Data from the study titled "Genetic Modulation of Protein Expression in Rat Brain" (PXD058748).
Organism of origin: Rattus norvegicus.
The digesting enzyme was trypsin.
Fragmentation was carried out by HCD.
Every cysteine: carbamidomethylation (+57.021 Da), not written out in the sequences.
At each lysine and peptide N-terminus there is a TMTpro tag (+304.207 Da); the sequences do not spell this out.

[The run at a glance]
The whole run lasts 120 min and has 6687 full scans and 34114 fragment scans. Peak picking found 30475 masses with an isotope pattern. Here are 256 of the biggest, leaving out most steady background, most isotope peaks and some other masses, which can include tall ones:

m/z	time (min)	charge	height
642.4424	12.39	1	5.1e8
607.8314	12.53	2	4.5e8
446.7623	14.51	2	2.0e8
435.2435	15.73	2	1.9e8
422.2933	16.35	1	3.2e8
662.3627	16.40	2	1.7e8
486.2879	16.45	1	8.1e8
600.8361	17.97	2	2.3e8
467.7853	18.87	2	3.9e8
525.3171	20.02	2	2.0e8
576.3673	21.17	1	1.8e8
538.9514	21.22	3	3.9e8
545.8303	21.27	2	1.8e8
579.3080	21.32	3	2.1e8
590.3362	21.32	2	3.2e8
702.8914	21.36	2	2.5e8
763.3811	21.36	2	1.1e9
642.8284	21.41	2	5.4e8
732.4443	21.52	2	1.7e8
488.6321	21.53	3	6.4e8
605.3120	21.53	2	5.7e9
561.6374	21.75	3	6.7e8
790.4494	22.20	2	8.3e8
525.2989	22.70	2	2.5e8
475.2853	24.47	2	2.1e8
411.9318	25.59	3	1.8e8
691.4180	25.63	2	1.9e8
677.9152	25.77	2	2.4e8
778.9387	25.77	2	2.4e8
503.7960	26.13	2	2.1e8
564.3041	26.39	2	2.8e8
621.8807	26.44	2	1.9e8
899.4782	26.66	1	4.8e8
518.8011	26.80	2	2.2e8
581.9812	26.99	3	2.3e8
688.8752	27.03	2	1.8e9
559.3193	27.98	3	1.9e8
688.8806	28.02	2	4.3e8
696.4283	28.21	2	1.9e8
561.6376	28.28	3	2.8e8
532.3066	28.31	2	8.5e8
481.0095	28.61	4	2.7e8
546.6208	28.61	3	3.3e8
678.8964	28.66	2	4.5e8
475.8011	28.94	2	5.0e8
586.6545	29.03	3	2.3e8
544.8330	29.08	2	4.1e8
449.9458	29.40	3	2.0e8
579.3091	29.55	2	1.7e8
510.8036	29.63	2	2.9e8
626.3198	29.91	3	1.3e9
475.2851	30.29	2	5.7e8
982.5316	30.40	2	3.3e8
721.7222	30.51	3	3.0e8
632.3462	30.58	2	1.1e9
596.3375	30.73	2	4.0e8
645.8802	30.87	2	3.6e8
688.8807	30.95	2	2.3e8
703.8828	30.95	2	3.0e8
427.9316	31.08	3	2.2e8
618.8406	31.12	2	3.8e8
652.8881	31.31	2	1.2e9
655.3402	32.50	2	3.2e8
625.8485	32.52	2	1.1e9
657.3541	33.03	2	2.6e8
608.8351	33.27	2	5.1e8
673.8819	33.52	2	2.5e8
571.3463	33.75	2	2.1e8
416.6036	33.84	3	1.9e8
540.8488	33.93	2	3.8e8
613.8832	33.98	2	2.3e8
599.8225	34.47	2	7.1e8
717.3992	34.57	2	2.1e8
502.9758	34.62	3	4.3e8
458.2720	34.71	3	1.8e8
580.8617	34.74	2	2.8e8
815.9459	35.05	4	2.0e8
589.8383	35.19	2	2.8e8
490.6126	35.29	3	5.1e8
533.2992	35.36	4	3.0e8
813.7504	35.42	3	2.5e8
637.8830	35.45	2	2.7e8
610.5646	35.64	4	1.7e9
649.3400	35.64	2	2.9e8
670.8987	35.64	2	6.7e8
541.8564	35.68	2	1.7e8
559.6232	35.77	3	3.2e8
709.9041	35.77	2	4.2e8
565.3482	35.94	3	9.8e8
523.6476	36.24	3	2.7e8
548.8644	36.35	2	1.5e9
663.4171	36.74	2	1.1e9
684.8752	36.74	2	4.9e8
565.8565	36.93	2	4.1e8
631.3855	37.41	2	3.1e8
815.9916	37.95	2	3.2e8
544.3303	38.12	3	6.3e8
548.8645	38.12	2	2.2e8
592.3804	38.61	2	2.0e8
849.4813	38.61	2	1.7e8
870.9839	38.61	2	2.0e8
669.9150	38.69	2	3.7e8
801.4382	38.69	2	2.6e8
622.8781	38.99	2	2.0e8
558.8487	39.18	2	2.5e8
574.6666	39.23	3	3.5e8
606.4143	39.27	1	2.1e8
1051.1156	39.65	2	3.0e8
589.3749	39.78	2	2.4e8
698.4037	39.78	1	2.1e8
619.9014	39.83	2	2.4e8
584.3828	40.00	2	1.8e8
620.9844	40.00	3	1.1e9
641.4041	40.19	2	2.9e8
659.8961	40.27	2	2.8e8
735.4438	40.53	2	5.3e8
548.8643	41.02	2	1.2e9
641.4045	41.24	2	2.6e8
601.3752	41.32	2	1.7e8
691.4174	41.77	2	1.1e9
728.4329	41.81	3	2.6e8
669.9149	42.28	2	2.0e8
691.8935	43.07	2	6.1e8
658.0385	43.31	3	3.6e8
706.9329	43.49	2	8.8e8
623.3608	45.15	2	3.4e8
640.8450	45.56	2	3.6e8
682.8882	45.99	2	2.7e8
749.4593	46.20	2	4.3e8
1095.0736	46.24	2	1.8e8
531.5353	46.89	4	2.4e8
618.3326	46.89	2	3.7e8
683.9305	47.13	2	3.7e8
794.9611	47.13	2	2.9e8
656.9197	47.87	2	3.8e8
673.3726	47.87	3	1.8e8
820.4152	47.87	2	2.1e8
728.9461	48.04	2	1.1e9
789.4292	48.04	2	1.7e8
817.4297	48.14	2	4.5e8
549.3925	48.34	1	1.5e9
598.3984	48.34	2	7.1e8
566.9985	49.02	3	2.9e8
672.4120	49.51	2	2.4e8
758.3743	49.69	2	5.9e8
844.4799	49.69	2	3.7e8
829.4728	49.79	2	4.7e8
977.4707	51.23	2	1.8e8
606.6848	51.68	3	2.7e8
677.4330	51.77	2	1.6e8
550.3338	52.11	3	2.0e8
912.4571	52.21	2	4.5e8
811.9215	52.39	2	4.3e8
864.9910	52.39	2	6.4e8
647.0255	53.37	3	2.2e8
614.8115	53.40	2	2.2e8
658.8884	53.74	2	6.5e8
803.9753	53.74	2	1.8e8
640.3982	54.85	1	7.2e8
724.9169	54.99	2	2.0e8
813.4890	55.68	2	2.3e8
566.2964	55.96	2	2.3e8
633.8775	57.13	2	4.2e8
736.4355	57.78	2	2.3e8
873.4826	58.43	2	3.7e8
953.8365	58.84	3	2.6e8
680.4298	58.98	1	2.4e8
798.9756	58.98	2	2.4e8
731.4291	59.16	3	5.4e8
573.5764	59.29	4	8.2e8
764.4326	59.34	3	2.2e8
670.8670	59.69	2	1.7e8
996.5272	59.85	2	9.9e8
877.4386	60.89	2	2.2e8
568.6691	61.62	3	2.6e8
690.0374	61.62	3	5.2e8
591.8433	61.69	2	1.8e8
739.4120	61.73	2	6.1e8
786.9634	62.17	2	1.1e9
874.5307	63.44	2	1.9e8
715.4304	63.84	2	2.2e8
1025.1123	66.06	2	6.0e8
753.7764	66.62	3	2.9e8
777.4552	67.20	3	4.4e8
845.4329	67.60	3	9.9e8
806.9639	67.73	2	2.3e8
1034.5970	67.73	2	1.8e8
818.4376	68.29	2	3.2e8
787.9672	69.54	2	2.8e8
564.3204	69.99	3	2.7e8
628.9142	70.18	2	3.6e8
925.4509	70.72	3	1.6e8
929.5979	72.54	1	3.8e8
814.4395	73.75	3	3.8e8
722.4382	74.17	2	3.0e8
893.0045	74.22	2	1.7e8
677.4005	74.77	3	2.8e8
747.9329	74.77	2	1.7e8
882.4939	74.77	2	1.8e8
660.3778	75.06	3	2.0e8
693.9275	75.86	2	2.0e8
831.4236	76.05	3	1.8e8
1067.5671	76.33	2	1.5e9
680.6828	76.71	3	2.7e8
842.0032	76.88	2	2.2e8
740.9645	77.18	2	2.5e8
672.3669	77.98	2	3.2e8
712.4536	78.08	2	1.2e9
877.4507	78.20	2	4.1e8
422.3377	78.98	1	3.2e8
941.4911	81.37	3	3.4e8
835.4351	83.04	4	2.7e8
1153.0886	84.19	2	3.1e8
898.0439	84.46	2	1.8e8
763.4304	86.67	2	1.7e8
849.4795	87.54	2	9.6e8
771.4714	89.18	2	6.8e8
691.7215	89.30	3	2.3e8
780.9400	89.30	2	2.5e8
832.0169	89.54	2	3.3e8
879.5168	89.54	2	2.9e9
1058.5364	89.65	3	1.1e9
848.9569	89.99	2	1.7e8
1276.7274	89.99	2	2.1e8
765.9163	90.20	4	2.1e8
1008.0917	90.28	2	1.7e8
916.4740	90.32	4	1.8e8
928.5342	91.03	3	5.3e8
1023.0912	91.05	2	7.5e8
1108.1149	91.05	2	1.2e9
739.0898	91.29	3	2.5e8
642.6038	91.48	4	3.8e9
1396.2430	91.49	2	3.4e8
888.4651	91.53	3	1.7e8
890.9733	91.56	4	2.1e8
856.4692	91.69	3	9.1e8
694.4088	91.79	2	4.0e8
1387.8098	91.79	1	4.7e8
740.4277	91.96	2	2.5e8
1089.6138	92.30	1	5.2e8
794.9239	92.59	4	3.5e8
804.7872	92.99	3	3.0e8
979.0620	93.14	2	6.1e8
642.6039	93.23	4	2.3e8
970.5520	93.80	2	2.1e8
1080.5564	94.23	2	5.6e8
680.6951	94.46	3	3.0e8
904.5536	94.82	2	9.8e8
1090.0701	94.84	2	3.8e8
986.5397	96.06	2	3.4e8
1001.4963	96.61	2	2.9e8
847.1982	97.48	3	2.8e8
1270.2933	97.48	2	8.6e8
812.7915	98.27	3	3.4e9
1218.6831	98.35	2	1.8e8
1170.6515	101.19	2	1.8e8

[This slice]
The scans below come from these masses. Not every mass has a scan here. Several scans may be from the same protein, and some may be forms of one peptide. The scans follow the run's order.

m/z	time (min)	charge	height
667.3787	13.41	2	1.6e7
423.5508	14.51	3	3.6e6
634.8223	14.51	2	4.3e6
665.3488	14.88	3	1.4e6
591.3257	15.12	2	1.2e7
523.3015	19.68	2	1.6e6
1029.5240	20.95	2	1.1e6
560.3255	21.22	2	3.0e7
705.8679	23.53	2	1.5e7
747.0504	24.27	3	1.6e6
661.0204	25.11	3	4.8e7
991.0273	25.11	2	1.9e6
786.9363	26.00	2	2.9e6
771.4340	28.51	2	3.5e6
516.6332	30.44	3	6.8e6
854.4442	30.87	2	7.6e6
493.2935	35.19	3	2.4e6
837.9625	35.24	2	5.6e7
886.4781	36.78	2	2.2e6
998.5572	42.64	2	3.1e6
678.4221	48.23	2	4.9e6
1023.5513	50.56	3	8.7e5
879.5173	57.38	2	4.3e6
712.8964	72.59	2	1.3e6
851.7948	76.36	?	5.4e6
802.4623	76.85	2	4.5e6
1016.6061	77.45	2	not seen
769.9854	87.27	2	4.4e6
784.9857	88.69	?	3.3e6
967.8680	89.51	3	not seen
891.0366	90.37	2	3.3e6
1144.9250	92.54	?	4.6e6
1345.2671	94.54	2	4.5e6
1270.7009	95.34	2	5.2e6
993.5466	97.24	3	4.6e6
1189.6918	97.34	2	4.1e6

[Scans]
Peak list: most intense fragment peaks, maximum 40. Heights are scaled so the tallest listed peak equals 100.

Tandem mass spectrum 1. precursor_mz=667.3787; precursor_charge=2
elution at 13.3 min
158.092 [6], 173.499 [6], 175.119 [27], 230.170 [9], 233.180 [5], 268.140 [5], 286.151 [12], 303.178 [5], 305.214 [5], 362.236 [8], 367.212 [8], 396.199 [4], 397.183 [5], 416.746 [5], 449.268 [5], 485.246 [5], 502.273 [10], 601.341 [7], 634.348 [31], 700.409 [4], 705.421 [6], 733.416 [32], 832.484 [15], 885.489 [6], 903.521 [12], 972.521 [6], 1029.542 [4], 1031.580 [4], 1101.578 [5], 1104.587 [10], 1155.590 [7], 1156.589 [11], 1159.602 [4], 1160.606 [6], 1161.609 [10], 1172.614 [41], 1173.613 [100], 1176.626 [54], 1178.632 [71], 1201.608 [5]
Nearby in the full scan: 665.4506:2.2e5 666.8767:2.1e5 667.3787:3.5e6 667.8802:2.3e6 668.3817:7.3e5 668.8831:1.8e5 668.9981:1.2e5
Ions assigned: y1-NH3 = 158.092; y1 = 175.119; y2-NH3 = 286.151; y2 = 303.178; intact tag = 305.214; b1 = 362.236; b2 = 449.268; y4-NH3 = 485.246; y4 = 502.273; y5 = 601.341; b4 = 634.348; y6 = 700.409; a5 = 705.421; b5 = 733.416; b6 = 832.484; y8 = 885.489; b7 = 903.521; y9 = 972.521; b8 = 1031.580
Top candidate: GSGQVVAQQR [99%]
Protein: Dihydropyrimidinase-related protein 2 (Dpysl2, A0A8I6ANE0)

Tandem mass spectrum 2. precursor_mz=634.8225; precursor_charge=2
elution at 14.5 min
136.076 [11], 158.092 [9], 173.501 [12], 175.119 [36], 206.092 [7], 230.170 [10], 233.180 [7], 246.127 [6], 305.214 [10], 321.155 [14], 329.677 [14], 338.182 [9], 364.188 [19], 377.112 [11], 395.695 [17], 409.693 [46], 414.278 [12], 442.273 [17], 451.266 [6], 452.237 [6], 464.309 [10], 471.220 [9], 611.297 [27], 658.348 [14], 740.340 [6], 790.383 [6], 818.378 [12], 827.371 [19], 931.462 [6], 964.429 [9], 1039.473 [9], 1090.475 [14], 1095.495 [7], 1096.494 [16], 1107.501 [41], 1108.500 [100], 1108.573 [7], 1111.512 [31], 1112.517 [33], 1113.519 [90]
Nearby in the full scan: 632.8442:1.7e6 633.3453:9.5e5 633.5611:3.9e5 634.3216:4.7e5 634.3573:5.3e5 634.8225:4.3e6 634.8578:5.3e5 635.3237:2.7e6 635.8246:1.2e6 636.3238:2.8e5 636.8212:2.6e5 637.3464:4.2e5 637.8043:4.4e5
Ions assigned: imm(Y) = 136.076; y1-NH3 = 158.092; y1 = 175.119; intact tag = 305.214; y2-NH3 = 321.155; y2 = 338.182; SEC internal = 377.112; b4++ = 409.693; a1 = 414.278; b1 = 442.273; y3 = 451.266; y4 = 611.297; b3 = 658.348; y5 = 740.340; a4 = 790.383; b4 = 818.378; y6 = 827.371; b5 = 931.462
Top candidate: HSECIYR [99%]
Protein: cAMP and cAMP-inhibited cGMP 3',5'-cyclic phosphodiesterase 10A (Pde10a, Q9QYJ6)

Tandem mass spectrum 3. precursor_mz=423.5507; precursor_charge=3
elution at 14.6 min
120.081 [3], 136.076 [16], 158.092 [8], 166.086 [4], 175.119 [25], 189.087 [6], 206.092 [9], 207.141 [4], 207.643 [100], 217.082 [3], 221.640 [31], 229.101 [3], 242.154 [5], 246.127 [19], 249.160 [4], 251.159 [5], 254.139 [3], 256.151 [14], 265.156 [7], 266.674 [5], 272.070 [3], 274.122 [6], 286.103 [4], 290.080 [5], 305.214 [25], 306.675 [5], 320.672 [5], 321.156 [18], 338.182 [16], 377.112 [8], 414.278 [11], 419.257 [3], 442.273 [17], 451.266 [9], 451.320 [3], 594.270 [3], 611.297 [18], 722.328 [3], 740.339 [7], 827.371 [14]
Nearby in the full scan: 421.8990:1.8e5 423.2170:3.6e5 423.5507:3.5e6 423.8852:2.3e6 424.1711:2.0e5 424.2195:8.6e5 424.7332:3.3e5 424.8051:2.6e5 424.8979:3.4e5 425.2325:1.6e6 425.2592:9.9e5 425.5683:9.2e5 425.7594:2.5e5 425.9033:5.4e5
Same neutral mass as scan 2, in a different charge state and at about the same time. The peaks in common include scan 2's b1, y1, y2, y3, y4, y5 and y6.
Ions assigned: imm(Y) = 136.076; y1-NH3 = 158.092; y1 = 175.119; SE-CO internal = 189.087; SE internal = 217.082; b1++ = 221.640; CI-CO internal = 246.127; b2-H2O++ = 256.151; b2++ = 265.156; EC-H2O internal = 272.070; CI internal = 274.122; EC internal = 290.080; intact tag = 305.214; b3-H2O++ = 320.672; y2-NH3 = 321.156; y2 = 338.182; SEC internal = 377.112; a1 = 414.278; b1 = 442.273; y3 = 451.266; y4-NH3 = 594.270; y4 = 611.297; y5-H2O = 722.328; y5 = 740.339; y6 = 827.371
Top candidate: HSECIYR [99%]
Protein: cAMP and cAMP-inhibited cGMP 3',5'-cyclic phosphodiesterase 10A (Pde10a, Q9QYJ6)

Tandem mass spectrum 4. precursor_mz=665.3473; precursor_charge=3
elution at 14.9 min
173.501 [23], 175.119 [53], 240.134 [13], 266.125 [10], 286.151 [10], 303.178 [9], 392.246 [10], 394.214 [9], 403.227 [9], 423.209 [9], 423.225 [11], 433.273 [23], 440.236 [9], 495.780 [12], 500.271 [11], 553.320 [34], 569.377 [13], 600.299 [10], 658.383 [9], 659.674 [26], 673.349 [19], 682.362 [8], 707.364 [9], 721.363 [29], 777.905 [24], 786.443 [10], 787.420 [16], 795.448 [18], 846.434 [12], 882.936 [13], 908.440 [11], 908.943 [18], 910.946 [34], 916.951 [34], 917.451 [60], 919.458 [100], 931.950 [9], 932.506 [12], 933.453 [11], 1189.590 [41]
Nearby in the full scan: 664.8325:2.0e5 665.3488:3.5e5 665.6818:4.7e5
Ions assigned: y1 = 175.119; HQ internal = 266.125; y2-NH3 = 286.151; y2 = 303.178; b1 = 392.246; b4++ = 403.227; y3-NH3 = 423.209; y3 = 440.236; y4 = 553.320; b7++ = 600.299; precursor-NH3+++ = 659.674; y10++ = 673.349; y5 = 682.362; b9++ = 721.363; b10++ = 777.905; y6 = 795.448; b11++ = 846.434; y7 = 932.506; y9 = 1189.590
Top candidate: SQERPCHLELHQR [99%]
Protein: BTB/POZ domain-containing protein 8 (Btbd8, D4A0X3)

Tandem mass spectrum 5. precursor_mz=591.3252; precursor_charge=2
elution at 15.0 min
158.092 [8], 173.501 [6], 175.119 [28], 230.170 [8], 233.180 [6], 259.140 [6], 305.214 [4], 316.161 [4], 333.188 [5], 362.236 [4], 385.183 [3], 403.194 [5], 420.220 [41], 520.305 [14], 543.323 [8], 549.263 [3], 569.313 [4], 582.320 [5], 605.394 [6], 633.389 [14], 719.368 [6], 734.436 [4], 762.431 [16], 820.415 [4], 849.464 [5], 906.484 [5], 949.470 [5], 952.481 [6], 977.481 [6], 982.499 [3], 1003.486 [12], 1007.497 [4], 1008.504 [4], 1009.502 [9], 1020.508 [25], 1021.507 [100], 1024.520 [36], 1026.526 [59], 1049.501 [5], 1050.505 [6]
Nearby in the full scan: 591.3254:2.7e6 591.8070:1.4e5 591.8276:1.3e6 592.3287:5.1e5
Ions assigned: y1-NH3 = 158.092; y1 = 175.119; y2-NH3 = 259.140; intact tag = 305.214; y3-NH3 = 316.161; y3 = 333.188; b1 = 362.236; y4-NH3 = 403.194; y4 = 420.220; b3 = 520.305; y5 = 549.263; precursor-H2O++ = 582.320; a4 = 605.394; b4 = 633.389; y7 = 719.368; a5 = 734.436; b5 = 762.431; y8 = 820.415; b6 = 849.464; b7 = 906.484
Top candidate: GTGLESGTR [99%]
Protein: cAMP and cAMP-inhibited cGMP 3',5'-cyclic phosphodiesterase 10A (Pde10a, Q9QYJ6)

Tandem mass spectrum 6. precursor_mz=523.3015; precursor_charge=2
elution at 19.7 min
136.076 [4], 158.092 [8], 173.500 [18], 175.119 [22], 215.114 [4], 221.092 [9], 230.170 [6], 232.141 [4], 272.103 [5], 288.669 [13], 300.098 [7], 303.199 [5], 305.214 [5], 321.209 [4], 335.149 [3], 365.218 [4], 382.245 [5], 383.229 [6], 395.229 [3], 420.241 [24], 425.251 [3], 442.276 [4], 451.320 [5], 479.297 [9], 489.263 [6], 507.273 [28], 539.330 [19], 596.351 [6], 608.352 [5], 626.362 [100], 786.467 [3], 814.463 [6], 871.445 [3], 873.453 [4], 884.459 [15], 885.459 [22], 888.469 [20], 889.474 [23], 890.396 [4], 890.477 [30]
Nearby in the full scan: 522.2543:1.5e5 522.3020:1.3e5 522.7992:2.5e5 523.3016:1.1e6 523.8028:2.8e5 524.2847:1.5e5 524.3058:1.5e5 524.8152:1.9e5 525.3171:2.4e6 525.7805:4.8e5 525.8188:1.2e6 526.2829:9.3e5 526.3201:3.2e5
Ions assigned: y1-NH3 = 158.092; y1 = 175.119; y2-NH3 = 215.114; y2 = 232.141; intact tag = 305.214; PPLG internal = 365.218; SPPL internal = 395.229; b1 = 420.241; y4-NH3 = 425.251; y4 = 442.276; b2-H2O = 489.263; b2 = 507.273; y5 = 539.330; y6-H2O = 608.352; y6 = 626.362; a5 = 786.467; b5 = 814.463
Top candidate: DSPPLGR [98%]
Protein: Transmembrane protein 178A (Tmem178a, Q68FV0)

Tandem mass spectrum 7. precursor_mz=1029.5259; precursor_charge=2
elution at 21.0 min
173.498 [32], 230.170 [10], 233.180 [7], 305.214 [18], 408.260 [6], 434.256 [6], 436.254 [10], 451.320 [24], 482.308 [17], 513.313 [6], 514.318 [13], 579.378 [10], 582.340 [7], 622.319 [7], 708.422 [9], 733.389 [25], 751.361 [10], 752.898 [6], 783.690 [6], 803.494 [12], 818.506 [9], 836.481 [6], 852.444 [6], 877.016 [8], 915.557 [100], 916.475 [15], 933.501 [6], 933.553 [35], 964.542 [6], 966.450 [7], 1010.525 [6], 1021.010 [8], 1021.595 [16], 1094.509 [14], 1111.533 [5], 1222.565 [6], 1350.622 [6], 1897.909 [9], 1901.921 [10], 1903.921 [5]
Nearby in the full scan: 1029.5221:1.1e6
Ions assigned: intact tag = 305.214; a1 = 408.260; b1 = 436.254; y1 = 451.320; y2 = 579.378; b3 = 622.319; y3 = 708.422; b4 = 751.361; y4 = 836.481; y5 = 964.542; b6 = 966.450; precursor-NH3++ = 1021.010; b7 = 1094.509; b8 = 1222.565; b9 = 1350.622
Top candidate: MGEESQQQQEQK [99%]
Protein: Regulating synaptic membrane exocytosis protein 2 (Rims2, Q9JIS1)

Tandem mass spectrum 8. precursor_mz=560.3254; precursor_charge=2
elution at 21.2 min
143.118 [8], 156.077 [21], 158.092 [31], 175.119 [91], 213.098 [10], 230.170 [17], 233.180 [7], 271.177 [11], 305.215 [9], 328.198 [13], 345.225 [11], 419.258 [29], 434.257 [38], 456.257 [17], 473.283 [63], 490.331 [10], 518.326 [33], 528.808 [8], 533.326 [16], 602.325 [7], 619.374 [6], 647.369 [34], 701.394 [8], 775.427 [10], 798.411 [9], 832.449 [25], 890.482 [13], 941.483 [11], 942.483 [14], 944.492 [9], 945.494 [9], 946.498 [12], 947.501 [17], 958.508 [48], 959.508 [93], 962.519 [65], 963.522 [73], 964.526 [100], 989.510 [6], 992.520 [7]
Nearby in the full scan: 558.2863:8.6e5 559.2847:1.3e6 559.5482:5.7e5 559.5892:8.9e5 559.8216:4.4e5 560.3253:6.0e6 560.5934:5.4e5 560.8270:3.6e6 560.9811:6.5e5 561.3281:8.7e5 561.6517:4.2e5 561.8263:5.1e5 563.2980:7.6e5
Ions assigned: y1-NH3 = 158.092; y1 = 175.119; y2-NH3 = 271.177; intact tag = 305.215; y3-NH3 = 328.198; y3 = 345.225; b1 = 419.258; y4-NH3 = 456.257; y4 = 473.283; a2 = 490.331; b2 = 518.326; y5 = 602.325; a3 = 619.374; b3 = 647.369; y6 = 701.394; b4 = 775.427; b5 = 832.449
Top candidate: NVEQGLR [99%]
Protein: Regulating synaptic membrane exocytosis protein 2 (Rims2, Q9JIS1)

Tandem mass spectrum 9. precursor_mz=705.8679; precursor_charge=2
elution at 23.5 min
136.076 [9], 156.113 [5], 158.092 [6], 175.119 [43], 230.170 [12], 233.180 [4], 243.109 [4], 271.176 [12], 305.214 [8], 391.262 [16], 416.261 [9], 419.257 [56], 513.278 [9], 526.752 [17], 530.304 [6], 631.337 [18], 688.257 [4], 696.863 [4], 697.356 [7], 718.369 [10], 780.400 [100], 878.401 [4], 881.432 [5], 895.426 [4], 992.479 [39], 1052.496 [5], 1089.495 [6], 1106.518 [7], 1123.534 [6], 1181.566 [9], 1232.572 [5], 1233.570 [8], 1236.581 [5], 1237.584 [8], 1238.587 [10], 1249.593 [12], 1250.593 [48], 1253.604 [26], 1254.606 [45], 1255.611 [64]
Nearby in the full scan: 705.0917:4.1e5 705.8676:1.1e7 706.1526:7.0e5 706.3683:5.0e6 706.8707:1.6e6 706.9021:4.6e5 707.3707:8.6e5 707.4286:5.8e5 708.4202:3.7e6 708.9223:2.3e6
Ions assigned: imm(Y) = 136.076; y1-NH3 = 158.092; y1 = 175.119; NGA internal = 243.109; y2-NH3 = 271.176; intact tag = 305.214; a1 = 391.262; y4 = 416.261; b1 = 419.257; y5-NH3 = 513.278; y5 = 530.304; b3 = 631.337; precursor-H2O++ = 696.863; precursor-NH3++ = 697.356; b4 = 718.369; y7 = 780.400; y8-NH3 = 878.401; b5 = 881.432; y8 = 895.426; y9 = 992.479; b7 = 1052.496; b8 = 1123.534
Top candidate: NPDSYNGAIR [99%]
Protein: NudC domain containing 3 (Nudcd3, A0A8I6A4I4)

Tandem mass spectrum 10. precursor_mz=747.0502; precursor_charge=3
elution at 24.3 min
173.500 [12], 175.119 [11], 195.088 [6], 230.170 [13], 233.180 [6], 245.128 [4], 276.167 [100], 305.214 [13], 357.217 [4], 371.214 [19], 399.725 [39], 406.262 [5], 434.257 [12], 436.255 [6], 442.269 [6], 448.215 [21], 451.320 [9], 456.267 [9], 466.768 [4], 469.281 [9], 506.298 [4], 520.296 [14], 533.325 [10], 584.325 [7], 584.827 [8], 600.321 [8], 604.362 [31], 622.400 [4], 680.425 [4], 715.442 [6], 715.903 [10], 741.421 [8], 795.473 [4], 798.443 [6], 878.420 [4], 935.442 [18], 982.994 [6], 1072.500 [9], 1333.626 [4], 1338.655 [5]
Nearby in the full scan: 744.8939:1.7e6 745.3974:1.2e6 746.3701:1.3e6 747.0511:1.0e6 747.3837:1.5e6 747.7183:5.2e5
Ions assigned: y1 = 175.119; HG internal = 195.088; y2 = 276.167; intact tag = 305.214; b4++ = 371.214; b5++ = 399.725; a1 = 406.262; b1 = 434.257; y4 = 448.215; b6++ = 456.267; b7++ = 520.296; b2 = 533.325; b8++ = 584.325; b8++ isotope = 584.827; b3 = 604.362; b4 = 741.421; b5 = 798.443; y8 = 878.420; y9 = 935.442; y10 = 1072.500
Top candidate: EVAHGLQQHGTLTDGDTR [99%]
Protein: BTB/POZ domain-containing protein 8 (Btbd8, D4A0X3)

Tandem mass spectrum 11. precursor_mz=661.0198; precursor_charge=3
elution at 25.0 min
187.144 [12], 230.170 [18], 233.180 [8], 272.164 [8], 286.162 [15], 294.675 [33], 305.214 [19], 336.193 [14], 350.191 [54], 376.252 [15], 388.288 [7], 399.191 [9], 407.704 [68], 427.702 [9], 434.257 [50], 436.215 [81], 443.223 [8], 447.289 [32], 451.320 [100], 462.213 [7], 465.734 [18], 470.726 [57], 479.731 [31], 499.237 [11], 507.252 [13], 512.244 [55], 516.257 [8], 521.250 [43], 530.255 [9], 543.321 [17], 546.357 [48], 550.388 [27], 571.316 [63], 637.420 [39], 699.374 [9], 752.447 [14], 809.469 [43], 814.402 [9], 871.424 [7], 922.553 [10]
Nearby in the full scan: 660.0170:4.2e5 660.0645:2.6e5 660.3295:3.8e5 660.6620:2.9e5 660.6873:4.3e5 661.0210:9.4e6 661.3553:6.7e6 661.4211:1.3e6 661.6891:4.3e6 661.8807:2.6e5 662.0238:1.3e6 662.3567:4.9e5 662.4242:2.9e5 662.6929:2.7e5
Ions assigned: b2++ = 286.162; intact tag = 305.214; b3++ = 350.191; b4-NH3++ = 399.191; b4++ = 407.704; b5-NH3++ = 427.702; b1 = 434.257; b5++ = 436.215; y1 = 451.320; b6-H2O++ = 470.726; b6++ = 479.731; b7-H2O++ = 521.250; b7++ = 530.255; a2 = 543.321; y2 = 550.388; b2 = 571.316; y3 = 637.420; b3 = 699.374; y4 = 752.447; y5 = 809.469; b4 = 814.402; b5 = 871.424; y6 = 922.553
Top candidate: EHQDGSTLGDSVK [99%]
Protein: BTB/POZ domain-containing protein 8 (Btbd8, D4A0X3)

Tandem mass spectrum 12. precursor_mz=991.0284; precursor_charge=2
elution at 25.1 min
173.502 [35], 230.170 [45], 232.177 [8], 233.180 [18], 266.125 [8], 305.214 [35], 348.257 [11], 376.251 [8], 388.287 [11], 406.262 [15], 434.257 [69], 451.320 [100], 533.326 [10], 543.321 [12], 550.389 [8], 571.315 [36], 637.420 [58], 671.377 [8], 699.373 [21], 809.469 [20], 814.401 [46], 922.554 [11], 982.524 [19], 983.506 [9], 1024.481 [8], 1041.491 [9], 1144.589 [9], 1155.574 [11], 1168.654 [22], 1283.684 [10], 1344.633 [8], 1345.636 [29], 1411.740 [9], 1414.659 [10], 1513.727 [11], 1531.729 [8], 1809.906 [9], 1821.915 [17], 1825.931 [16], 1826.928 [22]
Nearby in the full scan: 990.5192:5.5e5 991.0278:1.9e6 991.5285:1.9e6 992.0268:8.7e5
The same neutral mass as scan 11, in a different charge state and at about the same time. Shared peaks include that scan's b2, b3, b4, y1, y2, y3, y5 and y6.
Ions assigned: HQ internal = 266.125; intact tag = 305.214; a1 = 406.262; b1 = 434.257; y1 = 451.320; a2 = 543.321; y2 = 550.389; b2 = 571.315; y3 = 637.420; a3 = 671.377; b3 = 699.373; y5 = 809.469; b4 = 814.401; y6 = 922.554; b7-H2O = 1041.491; b10 = 1344.633
Top candidate: EHQDGSTLGDSVK [99%]
Protein: BTB/POZ domain-containing protein 8 (Btbd8, D4A0X3)

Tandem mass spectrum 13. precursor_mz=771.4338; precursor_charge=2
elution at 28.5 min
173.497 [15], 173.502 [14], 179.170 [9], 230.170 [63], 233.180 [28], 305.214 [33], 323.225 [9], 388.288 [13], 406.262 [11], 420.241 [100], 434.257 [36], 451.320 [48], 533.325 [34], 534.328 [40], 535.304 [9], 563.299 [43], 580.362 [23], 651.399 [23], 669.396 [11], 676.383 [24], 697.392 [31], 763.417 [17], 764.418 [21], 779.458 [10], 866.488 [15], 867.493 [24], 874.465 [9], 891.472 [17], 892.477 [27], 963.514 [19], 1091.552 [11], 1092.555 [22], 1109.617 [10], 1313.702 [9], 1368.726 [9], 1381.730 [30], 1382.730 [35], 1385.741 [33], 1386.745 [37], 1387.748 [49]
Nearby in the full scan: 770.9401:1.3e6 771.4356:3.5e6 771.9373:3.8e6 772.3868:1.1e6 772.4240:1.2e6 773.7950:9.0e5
Ions assigned: intact tag = 305.214; a1 = 406.262; b1 = 434.257; y1 = 451.320; a2 = 535.304; b2 = 563.299; y2 = 580.362; y3 = 651.399; b3 = 676.383; b4 = 763.417; y4 = 779.458; y5 = 866.488; b5 = 891.472; b7 = 1091.552
Top candidate: EELSQAEK [99%]
Protein: Disabled homolog 2-interacting protein (Dab2ip, Q6P730)

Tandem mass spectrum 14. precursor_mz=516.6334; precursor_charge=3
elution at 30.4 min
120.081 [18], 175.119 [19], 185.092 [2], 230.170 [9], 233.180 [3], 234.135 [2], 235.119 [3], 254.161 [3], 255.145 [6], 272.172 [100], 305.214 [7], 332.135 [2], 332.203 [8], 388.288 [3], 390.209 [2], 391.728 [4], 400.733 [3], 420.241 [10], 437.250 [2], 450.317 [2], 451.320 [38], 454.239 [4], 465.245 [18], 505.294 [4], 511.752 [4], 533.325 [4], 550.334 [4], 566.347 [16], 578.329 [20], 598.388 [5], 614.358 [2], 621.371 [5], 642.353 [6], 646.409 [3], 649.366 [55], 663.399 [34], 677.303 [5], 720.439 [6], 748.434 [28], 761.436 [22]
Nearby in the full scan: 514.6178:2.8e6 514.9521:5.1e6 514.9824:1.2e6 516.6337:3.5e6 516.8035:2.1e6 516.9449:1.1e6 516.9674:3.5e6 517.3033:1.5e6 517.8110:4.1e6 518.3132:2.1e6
Ions assigned: HP internal = 235.119; intact tag = 305.214; y3++ = 332.203; y4-H2O++ = 391.728; y4++ = 400.733; a1 = 437.250; y1 = 451.320; b1 = 465.245; y7-H2O++ = 533.325; a2 = 550.334; y2 = 566.347; b2 = 578.329; a3 = 621.371; b3 = 649.366; y3 = 663.399; a4 = 720.439; b4 = 748.434
Top candidate: CLAVHPDK [99%]
Protein: Echinoderm microtubule-associated protein-like 4 (Eml4, A0A0G2K2Z0)

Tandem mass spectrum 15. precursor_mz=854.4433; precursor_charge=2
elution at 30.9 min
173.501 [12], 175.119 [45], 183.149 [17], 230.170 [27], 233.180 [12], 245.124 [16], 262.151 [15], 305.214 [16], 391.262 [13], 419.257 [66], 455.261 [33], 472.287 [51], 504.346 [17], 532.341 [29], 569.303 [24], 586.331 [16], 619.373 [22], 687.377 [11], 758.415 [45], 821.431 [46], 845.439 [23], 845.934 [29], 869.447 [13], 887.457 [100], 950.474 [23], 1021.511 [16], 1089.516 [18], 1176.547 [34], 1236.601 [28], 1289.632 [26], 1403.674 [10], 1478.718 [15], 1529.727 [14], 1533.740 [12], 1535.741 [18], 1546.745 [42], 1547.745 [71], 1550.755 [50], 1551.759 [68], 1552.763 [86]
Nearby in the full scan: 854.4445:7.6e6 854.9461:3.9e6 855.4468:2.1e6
Ions assigned: y1 = 175.119; y2-NH3 = 245.124; y2 = 262.151; intact tag = 305.214; a1 = 391.262; b1 = 419.257; y4-NH3 = 455.261; y4 = 472.287; a2 = 504.346; b2 = 532.341; y5-NH3 = 569.303; y5 = 586.331; b3 = 619.373; y6 = 687.377; y7 = 758.415; b5 = 821.431; precursor-H2O++ = 845.439; precursor-NH3++ = 845.934; y8-H2O = 869.447; y8 = 887.457; b6 = 950.474; b7 = 1021.511; y10 = 1089.516; y11 = 1176.547; b9 = 1236.601; y12 = 1289.632
Top candidate: NLSSDEATNPISR [99%]
Protein: Nuclear FMR1 interacting protein 2 (Nufip2, D3ZC82)

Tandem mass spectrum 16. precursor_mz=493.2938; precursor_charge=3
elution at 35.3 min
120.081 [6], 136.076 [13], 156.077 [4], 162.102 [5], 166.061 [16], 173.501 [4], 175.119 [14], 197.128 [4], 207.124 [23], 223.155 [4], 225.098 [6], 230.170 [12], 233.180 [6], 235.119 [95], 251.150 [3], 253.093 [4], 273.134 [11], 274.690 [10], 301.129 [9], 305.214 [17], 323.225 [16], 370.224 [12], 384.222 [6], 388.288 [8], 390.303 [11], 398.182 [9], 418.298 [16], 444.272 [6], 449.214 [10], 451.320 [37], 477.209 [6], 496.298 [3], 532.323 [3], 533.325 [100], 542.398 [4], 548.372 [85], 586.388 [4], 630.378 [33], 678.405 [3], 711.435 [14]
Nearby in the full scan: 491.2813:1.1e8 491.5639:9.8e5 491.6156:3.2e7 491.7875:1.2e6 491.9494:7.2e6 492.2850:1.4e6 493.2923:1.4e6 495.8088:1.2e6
Ions assigned: imm(Y) = 136.076; PH-CO internal = 207.124; PH internal = 235.119; HY-CO internal = 273.134; y2++ = 274.690; HY internal = 301.129; intact tag = 305.214; b4++ = 384.222; a1 = 390.303; PHY internal = 398.182; b1 = 418.298; y1 = 451.320; b2 = 533.325; y2 = 548.372; b3 = 630.378; y3 = 711.435
Top candidate: LDPHYPK [99%]
Protein: Coronin (Coro2a, A0A0G2QC56)

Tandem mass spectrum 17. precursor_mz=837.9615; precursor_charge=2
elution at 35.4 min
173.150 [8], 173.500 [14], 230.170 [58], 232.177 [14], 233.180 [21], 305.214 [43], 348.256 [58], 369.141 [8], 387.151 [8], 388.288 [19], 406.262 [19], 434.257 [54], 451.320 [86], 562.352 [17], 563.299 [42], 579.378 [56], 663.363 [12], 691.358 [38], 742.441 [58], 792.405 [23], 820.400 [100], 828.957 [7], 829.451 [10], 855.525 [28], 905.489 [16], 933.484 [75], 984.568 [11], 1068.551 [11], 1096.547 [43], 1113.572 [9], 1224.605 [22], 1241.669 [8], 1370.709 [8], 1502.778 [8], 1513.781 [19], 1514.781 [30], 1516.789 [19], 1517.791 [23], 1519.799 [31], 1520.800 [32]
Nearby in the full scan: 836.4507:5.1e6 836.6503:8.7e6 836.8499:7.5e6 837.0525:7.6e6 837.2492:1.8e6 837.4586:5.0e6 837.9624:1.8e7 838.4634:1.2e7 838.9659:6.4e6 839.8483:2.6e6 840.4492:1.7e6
Ions assigned: intact tag = 305.214; EQE-H2O internal = 369.141; EQE internal = 387.151; a1 = 406.262; b1 = 434.257; y1 = 451.320; y2-NH3 = 562.352; b2 = 563.299; y2 = 579.378; a3 = 663.363; b3 = 691.358; y3 = 742.441; a4 = 792.405; b4 = 820.400; precursor-H2O++ = 828.957; precursor-NH3++ = 829.451; y4 = 855.525; a5 = 905.489; b5 = 933.484; y5 = 984.568; a6 = 1068.551; b6 = 1096.547; b7 = 1224.605; y7 = 1241.669
Top candidate: EEQELYQK [99%]
Protein: Unconventional myosin-VI (Myo6, A0A8I6ACM8)

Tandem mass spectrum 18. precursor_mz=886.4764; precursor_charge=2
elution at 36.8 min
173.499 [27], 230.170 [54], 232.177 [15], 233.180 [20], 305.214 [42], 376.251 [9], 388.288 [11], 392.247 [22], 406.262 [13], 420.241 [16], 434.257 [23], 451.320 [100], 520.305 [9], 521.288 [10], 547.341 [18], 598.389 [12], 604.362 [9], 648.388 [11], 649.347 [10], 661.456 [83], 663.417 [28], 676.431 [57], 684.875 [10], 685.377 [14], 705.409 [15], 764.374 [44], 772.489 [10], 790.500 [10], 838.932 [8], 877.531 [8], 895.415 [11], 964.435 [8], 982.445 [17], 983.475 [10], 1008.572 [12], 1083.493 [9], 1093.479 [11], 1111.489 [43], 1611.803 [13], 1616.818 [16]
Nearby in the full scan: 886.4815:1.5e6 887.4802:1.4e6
Ions assigned: intact tag = 305.214; b1 = 392.247; y1 = 451.320; b2 = 520.305; b3 = 649.347; y3 = 661.456; b4 = 764.374; y4-H2O = 772.489; y4 = 790.500; y5 = 877.531; b5 = 895.415; b6-H2O = 964.435; b6 = 982.445; y6 = 1008.572; a7 = 1083.493; b7-H2O = 1093.479; b7 = 1111.489
Top candidate: SQEDMSEPLK [99%]
Protein: CLIP-associating protein 2 (Clasp2, Q99JD4)

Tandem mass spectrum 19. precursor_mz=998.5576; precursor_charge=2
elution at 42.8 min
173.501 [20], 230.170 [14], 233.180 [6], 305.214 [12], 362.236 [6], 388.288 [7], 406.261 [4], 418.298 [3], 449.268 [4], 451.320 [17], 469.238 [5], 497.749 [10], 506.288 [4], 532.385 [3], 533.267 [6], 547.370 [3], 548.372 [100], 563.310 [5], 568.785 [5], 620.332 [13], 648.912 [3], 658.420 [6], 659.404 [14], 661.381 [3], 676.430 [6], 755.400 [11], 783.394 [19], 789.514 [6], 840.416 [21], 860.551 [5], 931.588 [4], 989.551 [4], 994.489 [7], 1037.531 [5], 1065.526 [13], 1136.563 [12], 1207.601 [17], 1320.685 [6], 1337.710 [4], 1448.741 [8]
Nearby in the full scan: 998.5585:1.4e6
Ions assigned: intact tag = 305.214; b1 = 362.236; b2 = 449.268; y1 = 451.320; b3 = 506.288; y2 = 548.372; b4 = 563.310; b5 = 620.332; y3-H2O = 658.420; y3-NH3 = 659.404; y3 = 676.430; a6 = 755.400; b6 = 783.394; y4 = 789.514; b7 = 840.416; y5 = 860.551; y6 = 931.588; precursor-H2O++ = 989.551; b9 = 994.489; a10 = 1037.531; b10 = 1065.526; b11 = 1136.563; b12 = 1207.601; b13 = 1320.685; b14 = 1448.741
Top candidate: GSGGGYGPGAAALQPK [99%]
Protein: WAS/WASL interacting protein family, member 2 (Wipf2, D3ZUD3)

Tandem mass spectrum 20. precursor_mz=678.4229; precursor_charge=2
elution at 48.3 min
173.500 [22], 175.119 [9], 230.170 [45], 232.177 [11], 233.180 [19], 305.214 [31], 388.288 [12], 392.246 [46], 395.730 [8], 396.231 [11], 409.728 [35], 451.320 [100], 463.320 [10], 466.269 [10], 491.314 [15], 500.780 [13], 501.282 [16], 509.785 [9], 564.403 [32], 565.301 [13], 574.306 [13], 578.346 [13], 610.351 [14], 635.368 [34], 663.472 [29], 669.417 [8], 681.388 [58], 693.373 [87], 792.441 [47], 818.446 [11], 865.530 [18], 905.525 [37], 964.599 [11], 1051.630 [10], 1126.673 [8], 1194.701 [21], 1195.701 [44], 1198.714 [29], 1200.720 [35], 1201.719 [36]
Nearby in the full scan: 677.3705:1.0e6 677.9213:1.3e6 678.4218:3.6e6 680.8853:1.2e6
Ions assigned: intact tag = 305.214; b1 = 392.246; y1 = 451.320; a2 = 463.320; b2 = 491.314; y2 = 564.403; b3 = 578.346; y3 = 663.472; precursor-H2O++ = 669.417; b4 = 693.373; b5 = 792.441; y5 = 865.530; b6 = 905.525; y6 = 964.599
Top candidate: SVSDVLK [99%]
Protein: Diacylglycerol kinase alpha (Dgka, P51556)

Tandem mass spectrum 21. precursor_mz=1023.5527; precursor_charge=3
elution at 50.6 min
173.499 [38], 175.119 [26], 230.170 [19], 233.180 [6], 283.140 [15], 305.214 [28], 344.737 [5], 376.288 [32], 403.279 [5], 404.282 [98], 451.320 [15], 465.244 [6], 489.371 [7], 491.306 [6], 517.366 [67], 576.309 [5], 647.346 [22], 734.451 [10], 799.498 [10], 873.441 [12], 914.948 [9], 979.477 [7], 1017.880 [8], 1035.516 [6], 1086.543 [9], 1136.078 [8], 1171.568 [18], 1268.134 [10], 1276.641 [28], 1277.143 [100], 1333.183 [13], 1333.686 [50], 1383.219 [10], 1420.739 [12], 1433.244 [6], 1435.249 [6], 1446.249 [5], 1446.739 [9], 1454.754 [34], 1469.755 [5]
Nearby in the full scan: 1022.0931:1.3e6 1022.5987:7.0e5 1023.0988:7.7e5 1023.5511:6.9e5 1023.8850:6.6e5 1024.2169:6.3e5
Ions assigned: y1 = 175.119; PGQ internal = 283.140; intact tag = 305.214; a1 = 376.288; b1 = 404.282; a2 = 489.371; b2 = 517.366; y5 = 576.309; y6 = 647.346; b5 = 799.498; y8 = 873.441; y17++ = 914.948; precursor-NH3+++ = 1017.880; y19++ = 1035.516; y11 = 1171.568; y24-NH3++ = 1268.134; y24++ = 1276.641; y25++ = 1333.183
Top candidate: VLPGQVTLQSQASQRPSNPEAATTQR [90%]
Protein: BTB/POZ domain-containing protein 8 (Btbd8, D4A0X3)

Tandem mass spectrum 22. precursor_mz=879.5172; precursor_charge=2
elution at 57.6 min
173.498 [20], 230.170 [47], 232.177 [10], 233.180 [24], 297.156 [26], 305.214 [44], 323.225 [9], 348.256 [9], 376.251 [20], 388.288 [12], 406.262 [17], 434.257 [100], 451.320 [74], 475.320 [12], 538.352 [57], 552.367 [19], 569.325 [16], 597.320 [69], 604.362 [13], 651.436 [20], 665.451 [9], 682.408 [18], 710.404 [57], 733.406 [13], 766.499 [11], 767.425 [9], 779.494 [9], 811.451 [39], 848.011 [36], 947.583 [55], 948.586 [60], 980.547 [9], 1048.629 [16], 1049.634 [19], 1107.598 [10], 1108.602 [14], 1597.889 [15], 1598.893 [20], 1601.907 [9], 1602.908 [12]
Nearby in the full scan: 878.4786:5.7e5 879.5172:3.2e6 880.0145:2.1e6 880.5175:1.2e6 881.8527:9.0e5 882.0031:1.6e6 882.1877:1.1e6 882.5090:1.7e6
Ions assigned: PAQ internal = 297.156; intact tag = 305.214; a1 = 406.262; b1 = 434.257; y1 = 451.320; y2 = 538.352; a2 = 569.325; b2 = 597.320; y3 = 651.436; a3 = 682.408; b3 = 710.404; y4 = 779.494; b4 = 811.451; y6 = 947.583; y6 isotope = 948.586; y7 = 1048.629; y7 isotope = 1049.634; b7 = 1107.598
Top candidate: EYITPAQISK [99%]
Protein: E3 UFM1-protein ligase 1 (Ufl1, B2GV24)

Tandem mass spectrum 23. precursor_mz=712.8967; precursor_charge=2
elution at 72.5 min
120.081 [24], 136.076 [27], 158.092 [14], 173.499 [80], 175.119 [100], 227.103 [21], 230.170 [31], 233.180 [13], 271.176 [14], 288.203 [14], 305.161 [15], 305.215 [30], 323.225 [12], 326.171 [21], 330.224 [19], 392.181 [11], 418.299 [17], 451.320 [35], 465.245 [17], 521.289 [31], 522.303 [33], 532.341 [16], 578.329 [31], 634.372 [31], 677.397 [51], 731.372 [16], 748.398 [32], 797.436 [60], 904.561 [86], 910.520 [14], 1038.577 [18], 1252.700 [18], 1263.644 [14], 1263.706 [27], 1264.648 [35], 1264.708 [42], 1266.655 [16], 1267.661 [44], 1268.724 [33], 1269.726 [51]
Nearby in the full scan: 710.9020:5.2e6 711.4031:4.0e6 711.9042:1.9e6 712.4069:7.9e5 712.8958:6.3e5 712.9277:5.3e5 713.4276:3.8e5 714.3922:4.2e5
Ions assigned: imm(F) = 120.081; y1-NH3 = 158.092; y1 = 175.119; y2-NH3 = 305.161; intact tag = 305.215; VPE internal = 326.171; b1 = 465.245; y4 = 522.303; b2 = 578.329; b3 = 677.397; y6-NH3 = 731.372; y6 = 748.398
Top candidate: CLVPEVTFR [99%]
Protein: Enhancer of mRNA-decapping protein 3 (Edc3, F1M7Z1)

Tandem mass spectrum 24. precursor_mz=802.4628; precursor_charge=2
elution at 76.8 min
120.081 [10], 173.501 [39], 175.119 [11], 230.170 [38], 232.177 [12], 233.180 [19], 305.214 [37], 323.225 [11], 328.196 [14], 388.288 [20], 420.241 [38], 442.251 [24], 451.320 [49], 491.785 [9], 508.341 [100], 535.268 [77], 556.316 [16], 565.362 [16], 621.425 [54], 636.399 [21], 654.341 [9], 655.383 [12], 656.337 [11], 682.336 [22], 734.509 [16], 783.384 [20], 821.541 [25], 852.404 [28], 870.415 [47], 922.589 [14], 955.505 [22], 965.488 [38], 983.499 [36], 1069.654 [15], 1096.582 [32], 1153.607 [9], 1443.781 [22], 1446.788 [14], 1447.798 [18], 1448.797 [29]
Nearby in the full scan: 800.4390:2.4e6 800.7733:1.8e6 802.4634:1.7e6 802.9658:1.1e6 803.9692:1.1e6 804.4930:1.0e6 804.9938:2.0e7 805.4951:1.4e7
Ions assigned: imm(F) = 120.081; intact tag = 305.214; b1 = 420.241; y1 = 451.320; y2 = 508.341; b2 = 535.268; y3 = 621.425; a3 = 654.341; b3 = 682.336; y4 = 734.509; b4 = 783.384; y5 = 821.541; b5-H2O = 852.404; b5 = 870.415; y6 = 922.589; a6 = 955.505; b6-H2O = 965.488; b6 = 983.499; y7 = 1069.654; b7 = 1096.582; b8 = 1153.607
Top candidate: DDFTSIIGK [99%]
Protein: NBAS subunit of NRZ tethering complex (Nbas, F1M0U5)

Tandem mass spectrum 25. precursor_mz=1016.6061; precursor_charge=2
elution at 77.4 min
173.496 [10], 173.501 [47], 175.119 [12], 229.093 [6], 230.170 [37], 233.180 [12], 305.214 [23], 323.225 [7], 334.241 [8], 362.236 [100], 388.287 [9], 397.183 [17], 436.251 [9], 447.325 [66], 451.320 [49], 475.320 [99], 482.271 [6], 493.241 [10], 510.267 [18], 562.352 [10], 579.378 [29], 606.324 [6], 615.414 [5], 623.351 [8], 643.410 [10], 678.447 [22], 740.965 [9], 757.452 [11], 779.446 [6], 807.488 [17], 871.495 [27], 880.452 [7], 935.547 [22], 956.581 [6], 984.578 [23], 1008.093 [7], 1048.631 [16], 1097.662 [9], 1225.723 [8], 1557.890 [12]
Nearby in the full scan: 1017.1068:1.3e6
Ions assigned: NN internal = 229.093; intact tag = 305.214; a1 = 334.241; b1 = 362.236; PANN internal = 397.183; a2 = 447.325; y1 = 451.320; b2 = 475.320; PANNI internal = 510.267; y2-NH3 = 562.352; y2 = 579.378; a4 = 615.414; PANNII internal = 623.351; b4 = 643.410; y3 = 678.447; b5 = 757.452; y11++ = 779.446; y4 = 807.488; b6 = 871.495; y5 = 935.547; a7 = 956.581; b7 = 984.578; precursor-NH3++ = 1008.093; y6 = 1048.631; b8 = 1097.662; b9 = 1225.723; y11 = 1557.890
Top candidate: GIPANNIIQEVQK [99%]
Protein: Cholesterol transporter ABCA5 (Abca5, Q8CF82)

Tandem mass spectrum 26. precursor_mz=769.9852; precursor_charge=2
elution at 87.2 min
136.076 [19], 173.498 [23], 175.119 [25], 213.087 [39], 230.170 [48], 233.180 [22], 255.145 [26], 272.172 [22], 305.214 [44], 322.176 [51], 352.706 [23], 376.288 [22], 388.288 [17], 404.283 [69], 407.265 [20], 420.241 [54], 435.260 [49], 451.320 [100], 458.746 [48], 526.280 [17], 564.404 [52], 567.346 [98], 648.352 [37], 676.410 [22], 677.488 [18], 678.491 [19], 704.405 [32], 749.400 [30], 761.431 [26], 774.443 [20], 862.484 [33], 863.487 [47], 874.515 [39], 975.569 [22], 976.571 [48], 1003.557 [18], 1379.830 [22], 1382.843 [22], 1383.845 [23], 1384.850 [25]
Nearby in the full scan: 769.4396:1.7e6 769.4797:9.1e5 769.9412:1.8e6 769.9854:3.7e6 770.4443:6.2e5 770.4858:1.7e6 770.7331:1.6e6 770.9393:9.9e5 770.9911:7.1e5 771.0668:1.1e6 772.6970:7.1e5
Ions assigned: intact tag = 305.214; b1 = 420.241; y1 = 451.320; y2 = 564.404; b3 = 648.352; y3 = 677.488; b4 = 749.400; b5 = 862.484; b6 = 975.569
Top candidate: DIDTLILK [99%]
Protein: Transmembrane protein 178A (Tmem178a, Q68FV0)

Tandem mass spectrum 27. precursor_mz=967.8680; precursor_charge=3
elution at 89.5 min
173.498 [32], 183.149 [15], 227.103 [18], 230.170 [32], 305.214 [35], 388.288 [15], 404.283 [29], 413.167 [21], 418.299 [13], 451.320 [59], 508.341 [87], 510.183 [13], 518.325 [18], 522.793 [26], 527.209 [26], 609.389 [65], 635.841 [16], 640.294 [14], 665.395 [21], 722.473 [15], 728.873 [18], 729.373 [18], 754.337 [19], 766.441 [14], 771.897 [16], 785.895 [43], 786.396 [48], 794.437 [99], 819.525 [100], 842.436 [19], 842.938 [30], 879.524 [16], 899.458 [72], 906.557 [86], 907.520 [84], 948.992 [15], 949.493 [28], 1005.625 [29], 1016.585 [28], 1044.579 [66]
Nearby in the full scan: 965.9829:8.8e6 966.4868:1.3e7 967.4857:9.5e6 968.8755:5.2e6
Ions assigned: PE internal = 227.103; intact tag = 305.214; b1 = 404.283; PEGE internal = 413.167; y1 = 451.320; y2 = 508.341; b2 = 518.325; b6++ = 522.793; PEGEN internal = 527.209; y3 = 609.389; b8++ = 635.841; PEGENI internal = 640.294; b3 = 665.395; y4 = 722.473; b10++ = 728.873; b10++ isotope = 729.373; a4 = 766.441; b11++ = 785.895; b11++ isotope = 786.396; b4 = 794.437; y5 = 819.525; b12++ = 842.436; b12++ isotope = 842.938; a5 = 879.524; b13++ = 899.458; y6 = 906.557; b5 = 907.520; b14++ = 948.992; b14++ isotope = 949.493; y7 = 1005.625; a6 = 1016.585; b6 = 1044.579
Top candidate: VNFEIHPEGENINVVSPLTGK [99%]
Protein: NBAS subunit of NRZ tethering complex (Nbas, F1M0U5)

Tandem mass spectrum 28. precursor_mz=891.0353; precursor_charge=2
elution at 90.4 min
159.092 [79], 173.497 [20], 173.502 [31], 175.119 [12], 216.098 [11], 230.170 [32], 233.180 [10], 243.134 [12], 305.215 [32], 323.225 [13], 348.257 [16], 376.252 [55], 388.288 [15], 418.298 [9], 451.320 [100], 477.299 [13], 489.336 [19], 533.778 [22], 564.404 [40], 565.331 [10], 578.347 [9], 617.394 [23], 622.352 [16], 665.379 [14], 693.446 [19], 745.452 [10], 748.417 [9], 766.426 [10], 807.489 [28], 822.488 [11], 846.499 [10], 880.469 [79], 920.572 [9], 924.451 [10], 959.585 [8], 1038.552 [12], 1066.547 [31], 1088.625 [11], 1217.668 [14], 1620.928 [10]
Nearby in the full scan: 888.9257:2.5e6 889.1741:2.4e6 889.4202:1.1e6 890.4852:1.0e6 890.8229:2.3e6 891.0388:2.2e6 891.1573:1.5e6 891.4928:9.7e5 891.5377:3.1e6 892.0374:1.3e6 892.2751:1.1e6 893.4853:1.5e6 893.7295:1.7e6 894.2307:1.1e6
Ions assigned: intact tag = 305.215; a1 = 348.257; b1 = 376.252; y1 = 451.320; b2 = 489.336; y2 = 564.404; b3 = 617.394; y3 = 693.446; b4 = 745.452; y4 = 822.488; b5 = 846.499; b6 = 959.585; b7 = 1088.625; b8 = 1217.668
Top candidate: ALQQTLEELK [99%]
Protein: Nuclear mitotic apparatus protein 1 (Numa1, F1LW91)

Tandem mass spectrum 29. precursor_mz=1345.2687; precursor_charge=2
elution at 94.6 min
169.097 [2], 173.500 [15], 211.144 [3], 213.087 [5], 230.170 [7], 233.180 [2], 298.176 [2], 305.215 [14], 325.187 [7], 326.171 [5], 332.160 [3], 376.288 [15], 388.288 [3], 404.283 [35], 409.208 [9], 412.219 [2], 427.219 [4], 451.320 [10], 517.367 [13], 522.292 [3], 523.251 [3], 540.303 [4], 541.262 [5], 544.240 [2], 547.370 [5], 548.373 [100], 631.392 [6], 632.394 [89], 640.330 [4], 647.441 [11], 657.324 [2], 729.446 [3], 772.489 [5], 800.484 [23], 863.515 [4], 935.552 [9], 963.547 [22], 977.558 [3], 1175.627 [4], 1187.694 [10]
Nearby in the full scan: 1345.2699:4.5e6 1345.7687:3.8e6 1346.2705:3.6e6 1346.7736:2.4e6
Ions assigned: PA internal = 169.097; LP internal = 211.144; DP internal = 213.087; intact tag = 305.215; PLN internal = 325.187; LDP internal = 326.171; PAY internal = 332.160; a1 = 376.288; b1 = 404.283; PLNS internal = 412.219; PDIT internal = 427.219; y1 = 451.320; b2 = 517.367; PDITL internal = 540.303; PLNSE internal = 541.262; PAYPD internal = 544.240; y2 = 548.373; b3 = 632.394; PLNSEV internal = 640.330; y3 = 647.441; PAYPDI internal = 657.324; b4 = 729.446; a5 = 772.489; b5 = 800.484; y5 = 863.515; a6 = 935.552; b6 = 963.547; y6 = 977.558; b8 = 1175.627; y8 = 1187.694
Top candidate: VLDPAYPDITLPLNSEVPK [99%]
Protein: Ubiquitin conjugation factor E4 (Ube4b, A0A8I6GAW9)

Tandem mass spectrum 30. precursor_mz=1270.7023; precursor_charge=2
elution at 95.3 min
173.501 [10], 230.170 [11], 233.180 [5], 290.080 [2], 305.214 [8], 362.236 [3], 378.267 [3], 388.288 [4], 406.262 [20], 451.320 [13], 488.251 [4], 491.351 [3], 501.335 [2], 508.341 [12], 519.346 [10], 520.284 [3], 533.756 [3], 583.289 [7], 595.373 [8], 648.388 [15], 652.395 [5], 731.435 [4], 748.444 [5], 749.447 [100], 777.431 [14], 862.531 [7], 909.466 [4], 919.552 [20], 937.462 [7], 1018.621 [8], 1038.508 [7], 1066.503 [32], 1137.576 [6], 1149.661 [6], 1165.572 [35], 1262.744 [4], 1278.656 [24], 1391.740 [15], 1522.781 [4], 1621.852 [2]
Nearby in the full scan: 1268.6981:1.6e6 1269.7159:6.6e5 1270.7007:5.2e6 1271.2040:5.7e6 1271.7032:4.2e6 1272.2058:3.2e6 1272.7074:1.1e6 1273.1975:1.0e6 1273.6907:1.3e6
Ions assigned: EC internal = 290.080; intact tag = 305.214; a1 = 378.267; b1 = 406.262; y1 = 451.320; a2 = 491.351; b2-H2O = 501.335; y2 = 508.341; b2 = 519.346; y3 = 595.373; b3 = 648.388; y4 = 652.395; y5-H2O = 731.435; y5 = 749.447; b4 = 777.431; y6 = 862.531; a5 = 909.466; y7 = 919.552; b5 = 937.462; y8 = 1018.621; a6 = 1038.508; b6 = 1066.503; a7 = 1137.576; y9 = 1149.661; b7 = 1165.572; y10 = 1262.744; b8 = 1278.656; b9 = 1391.740; b10 = 1522.781; b11 = 1621.852
Top candidate: TIEECEVILMVGLPGSGK [99%]
Protein: Heterogeneous nuclear ribonucleoprotein U-like protein 2 (Hnrnpul2, A6HZV0)

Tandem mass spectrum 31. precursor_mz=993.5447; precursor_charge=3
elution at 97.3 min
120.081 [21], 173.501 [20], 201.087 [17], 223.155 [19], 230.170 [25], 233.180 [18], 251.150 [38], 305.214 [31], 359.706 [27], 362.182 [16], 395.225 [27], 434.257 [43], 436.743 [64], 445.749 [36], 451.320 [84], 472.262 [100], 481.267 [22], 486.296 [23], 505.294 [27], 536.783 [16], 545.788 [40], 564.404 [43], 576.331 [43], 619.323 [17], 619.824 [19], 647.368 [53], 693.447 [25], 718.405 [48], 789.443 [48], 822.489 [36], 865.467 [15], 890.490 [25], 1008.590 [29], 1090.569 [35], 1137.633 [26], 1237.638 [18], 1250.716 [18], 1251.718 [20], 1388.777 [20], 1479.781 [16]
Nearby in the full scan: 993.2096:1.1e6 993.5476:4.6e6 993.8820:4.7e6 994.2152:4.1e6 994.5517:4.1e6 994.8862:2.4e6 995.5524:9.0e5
Ions assigned: imm(F) = 120.081; AE internal = 201.087; LH-CO internal = 223.155; LH internal = 251.150; intact tag = 305.214; b1 = 434.257; y1 = 451.320; b2 = 505.294; y2 = 564.404; b3 = 576.331; b4 = 647.368; y3 = 693.447; b5 = 718.405; b6 = 789.443; y4 = 822.489; b7 = 890.490; y6 = 1008.590; b9 = 1090.569; y7 = 1137.633; b10 = 1237.638; y8 = 1250.716; y8 isotope = 1251.718
Top candidate: EAAAAATAEFLQLHLESVEELK [99%]
Protein: Syntaxin-17 (Stx17, Q9Z158)

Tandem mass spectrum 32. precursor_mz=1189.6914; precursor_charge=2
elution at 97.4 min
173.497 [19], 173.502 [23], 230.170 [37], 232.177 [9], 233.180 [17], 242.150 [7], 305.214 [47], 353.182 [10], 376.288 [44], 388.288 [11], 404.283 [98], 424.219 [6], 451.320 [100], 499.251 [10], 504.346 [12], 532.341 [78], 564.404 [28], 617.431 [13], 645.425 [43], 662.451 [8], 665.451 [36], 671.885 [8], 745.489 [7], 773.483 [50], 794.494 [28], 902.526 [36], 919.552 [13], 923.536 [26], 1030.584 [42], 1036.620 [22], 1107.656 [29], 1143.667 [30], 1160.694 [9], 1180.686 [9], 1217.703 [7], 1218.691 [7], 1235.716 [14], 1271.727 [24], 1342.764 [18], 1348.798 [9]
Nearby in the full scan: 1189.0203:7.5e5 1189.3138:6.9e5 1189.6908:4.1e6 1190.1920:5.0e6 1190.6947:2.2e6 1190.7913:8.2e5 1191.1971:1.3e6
Ions assigned: QL internal = 242.150; intact tag = 305.214; a1 = 376.288; b1 = 404.283; y1 = 451.320; QLQE internal = 499.251; a2 = 504.346; b2 = 532.341; y2 = 564.404; a3 = 617.431; b3 = 645.425; y3 = 665.451; a4 = 745.489; b4 = 773.483; y4 = 794.494; b5 = 902.526; y5 = 923.536; b6 = 1030.584; y6 = 1036.620; y7 = 1107.656; b7 = 1143.667; precursor-H2O++ = 1180.686; y8-H2O = 1217.703; y8-NH3 = 1218.691; y8 = 1235.716; b8 = 1271.727; b9 = 1342.764; y9 = 1348.798
Top candidate: VQLQEQLQALEETLK [99%]
Protein: Nuclear mitotic apparatus protein 1 (Numa1, F1LW91)

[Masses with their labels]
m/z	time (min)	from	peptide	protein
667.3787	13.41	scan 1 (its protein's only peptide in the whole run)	GSGQVVAQQR	Dpysl2 (rests on one peptide)
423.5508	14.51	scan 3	HSECIYR	Pde10a
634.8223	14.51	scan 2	HSECIYR	Pde10a
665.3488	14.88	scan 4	SQERPCHLELHQR	Btbd8
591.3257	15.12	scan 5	GTGLESGTR	Pde10a
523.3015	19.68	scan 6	DSPPLGR	Tmem178a
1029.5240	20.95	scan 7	MGEESQQQQEQK	Rims2
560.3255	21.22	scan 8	NVEQGLR	Rims2
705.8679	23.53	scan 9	NPDSYNGAIR	Nudcd3
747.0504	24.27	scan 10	EVAHGLQQHGTLTDGDTR	Btbd8
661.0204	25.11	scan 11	EHQDGSTLGDSVK	Btbd8
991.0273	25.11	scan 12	EHQDGSTLGDSVK	Btbd8
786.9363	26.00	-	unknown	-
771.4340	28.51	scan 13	EELSQAEK	Dab2ip
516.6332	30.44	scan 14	CLAVHPDK	Eml4
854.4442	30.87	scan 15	NLSSDEATNPISR	Nufip2
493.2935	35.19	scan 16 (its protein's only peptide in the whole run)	LDPHYPK	Coro2a (rests on one peptide)
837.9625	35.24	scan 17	EEQELYQK	Myo6
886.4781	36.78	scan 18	SQEDMSEPLK	Clasp2
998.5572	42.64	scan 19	GSGGGYGPGAAALQPK	Wipf2
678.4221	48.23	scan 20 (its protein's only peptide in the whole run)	SVSDVLK	Dgka (rests on one peptide)
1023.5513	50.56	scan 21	VLPGQVTLQSQASQRPSNPEAATTQR	Btbd8
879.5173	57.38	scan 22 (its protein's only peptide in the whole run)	EYITPAQISK	Ufl1 (rests on one peptide)
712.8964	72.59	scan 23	CLVPEVTFR	Edc3
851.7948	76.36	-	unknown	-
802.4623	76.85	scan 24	DDFTSIIGK	Nbas
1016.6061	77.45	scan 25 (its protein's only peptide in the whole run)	GIPANNIIQEVQK	Abca5 (rests on one peptide)
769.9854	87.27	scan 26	DIDTLILK	Tmem178a
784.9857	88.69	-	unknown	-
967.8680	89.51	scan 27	VNFEIHPEGENINVVSPLTGK	Nbas
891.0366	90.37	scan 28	ALQQTLEELK	Numa1
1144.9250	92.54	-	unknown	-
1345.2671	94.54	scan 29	VLDPAYPDITLPLNSEVPK	Ube4b
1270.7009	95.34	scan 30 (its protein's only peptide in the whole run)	TIEECEVILMVGLPGSGK	Hnrnpul2 (rests on one peptide)
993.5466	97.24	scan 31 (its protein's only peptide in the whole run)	EAAAAATAEFLQLHLESVEELK	Stx17 (rests on one peptide)
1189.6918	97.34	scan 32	VQLQEQLQALEETLK	Numa1

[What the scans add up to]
- Scans 2, 3 and 5: 2 peptides of cAMP and cAMP-inhibited cGMP 3',5'-cyclic phosphodiesterase 10A (Pde10a, Q9QYJ6). These scans cover residues 186-194 and 433-439 of its 794 residues.
- Scans 4, 10, 11, 12 and 21: 4 peptides of BTB/POZ domain-containing protein 8 (Btbd8, D4A0X3). These scans cover residues 923-948, 1006-1018 and 1517-1547 of its 1749 residues.
- Scans 6 and 26: 2 peptides of Transmembrane protein 178A (Tmem178a, Q68FV0). These scans cover residues 69-75 and 126-133 of its 297 residues.
- Scans 7 and 8: 2 peptides of Regulating synaptic membrane exocytosis protein 2 (Rims2, Q9JIS1). These scans cover residues 75-86 and 977-983 of its 1555 residues.
- Scans 24 and 27: 2 peptides of NBAS subunit of NRZ tethering complex (Nbas, F1M0U5). These scans cover residues 150-158 and 1403-1423 of its 2393 residues.
- Scans 28 and 32: 2 peptides of Nuclear mitotic apparatus protein 1 (Numa1, F1LW91). These scans cover residues 692-706 and 1069-1078 of its 2106 residues.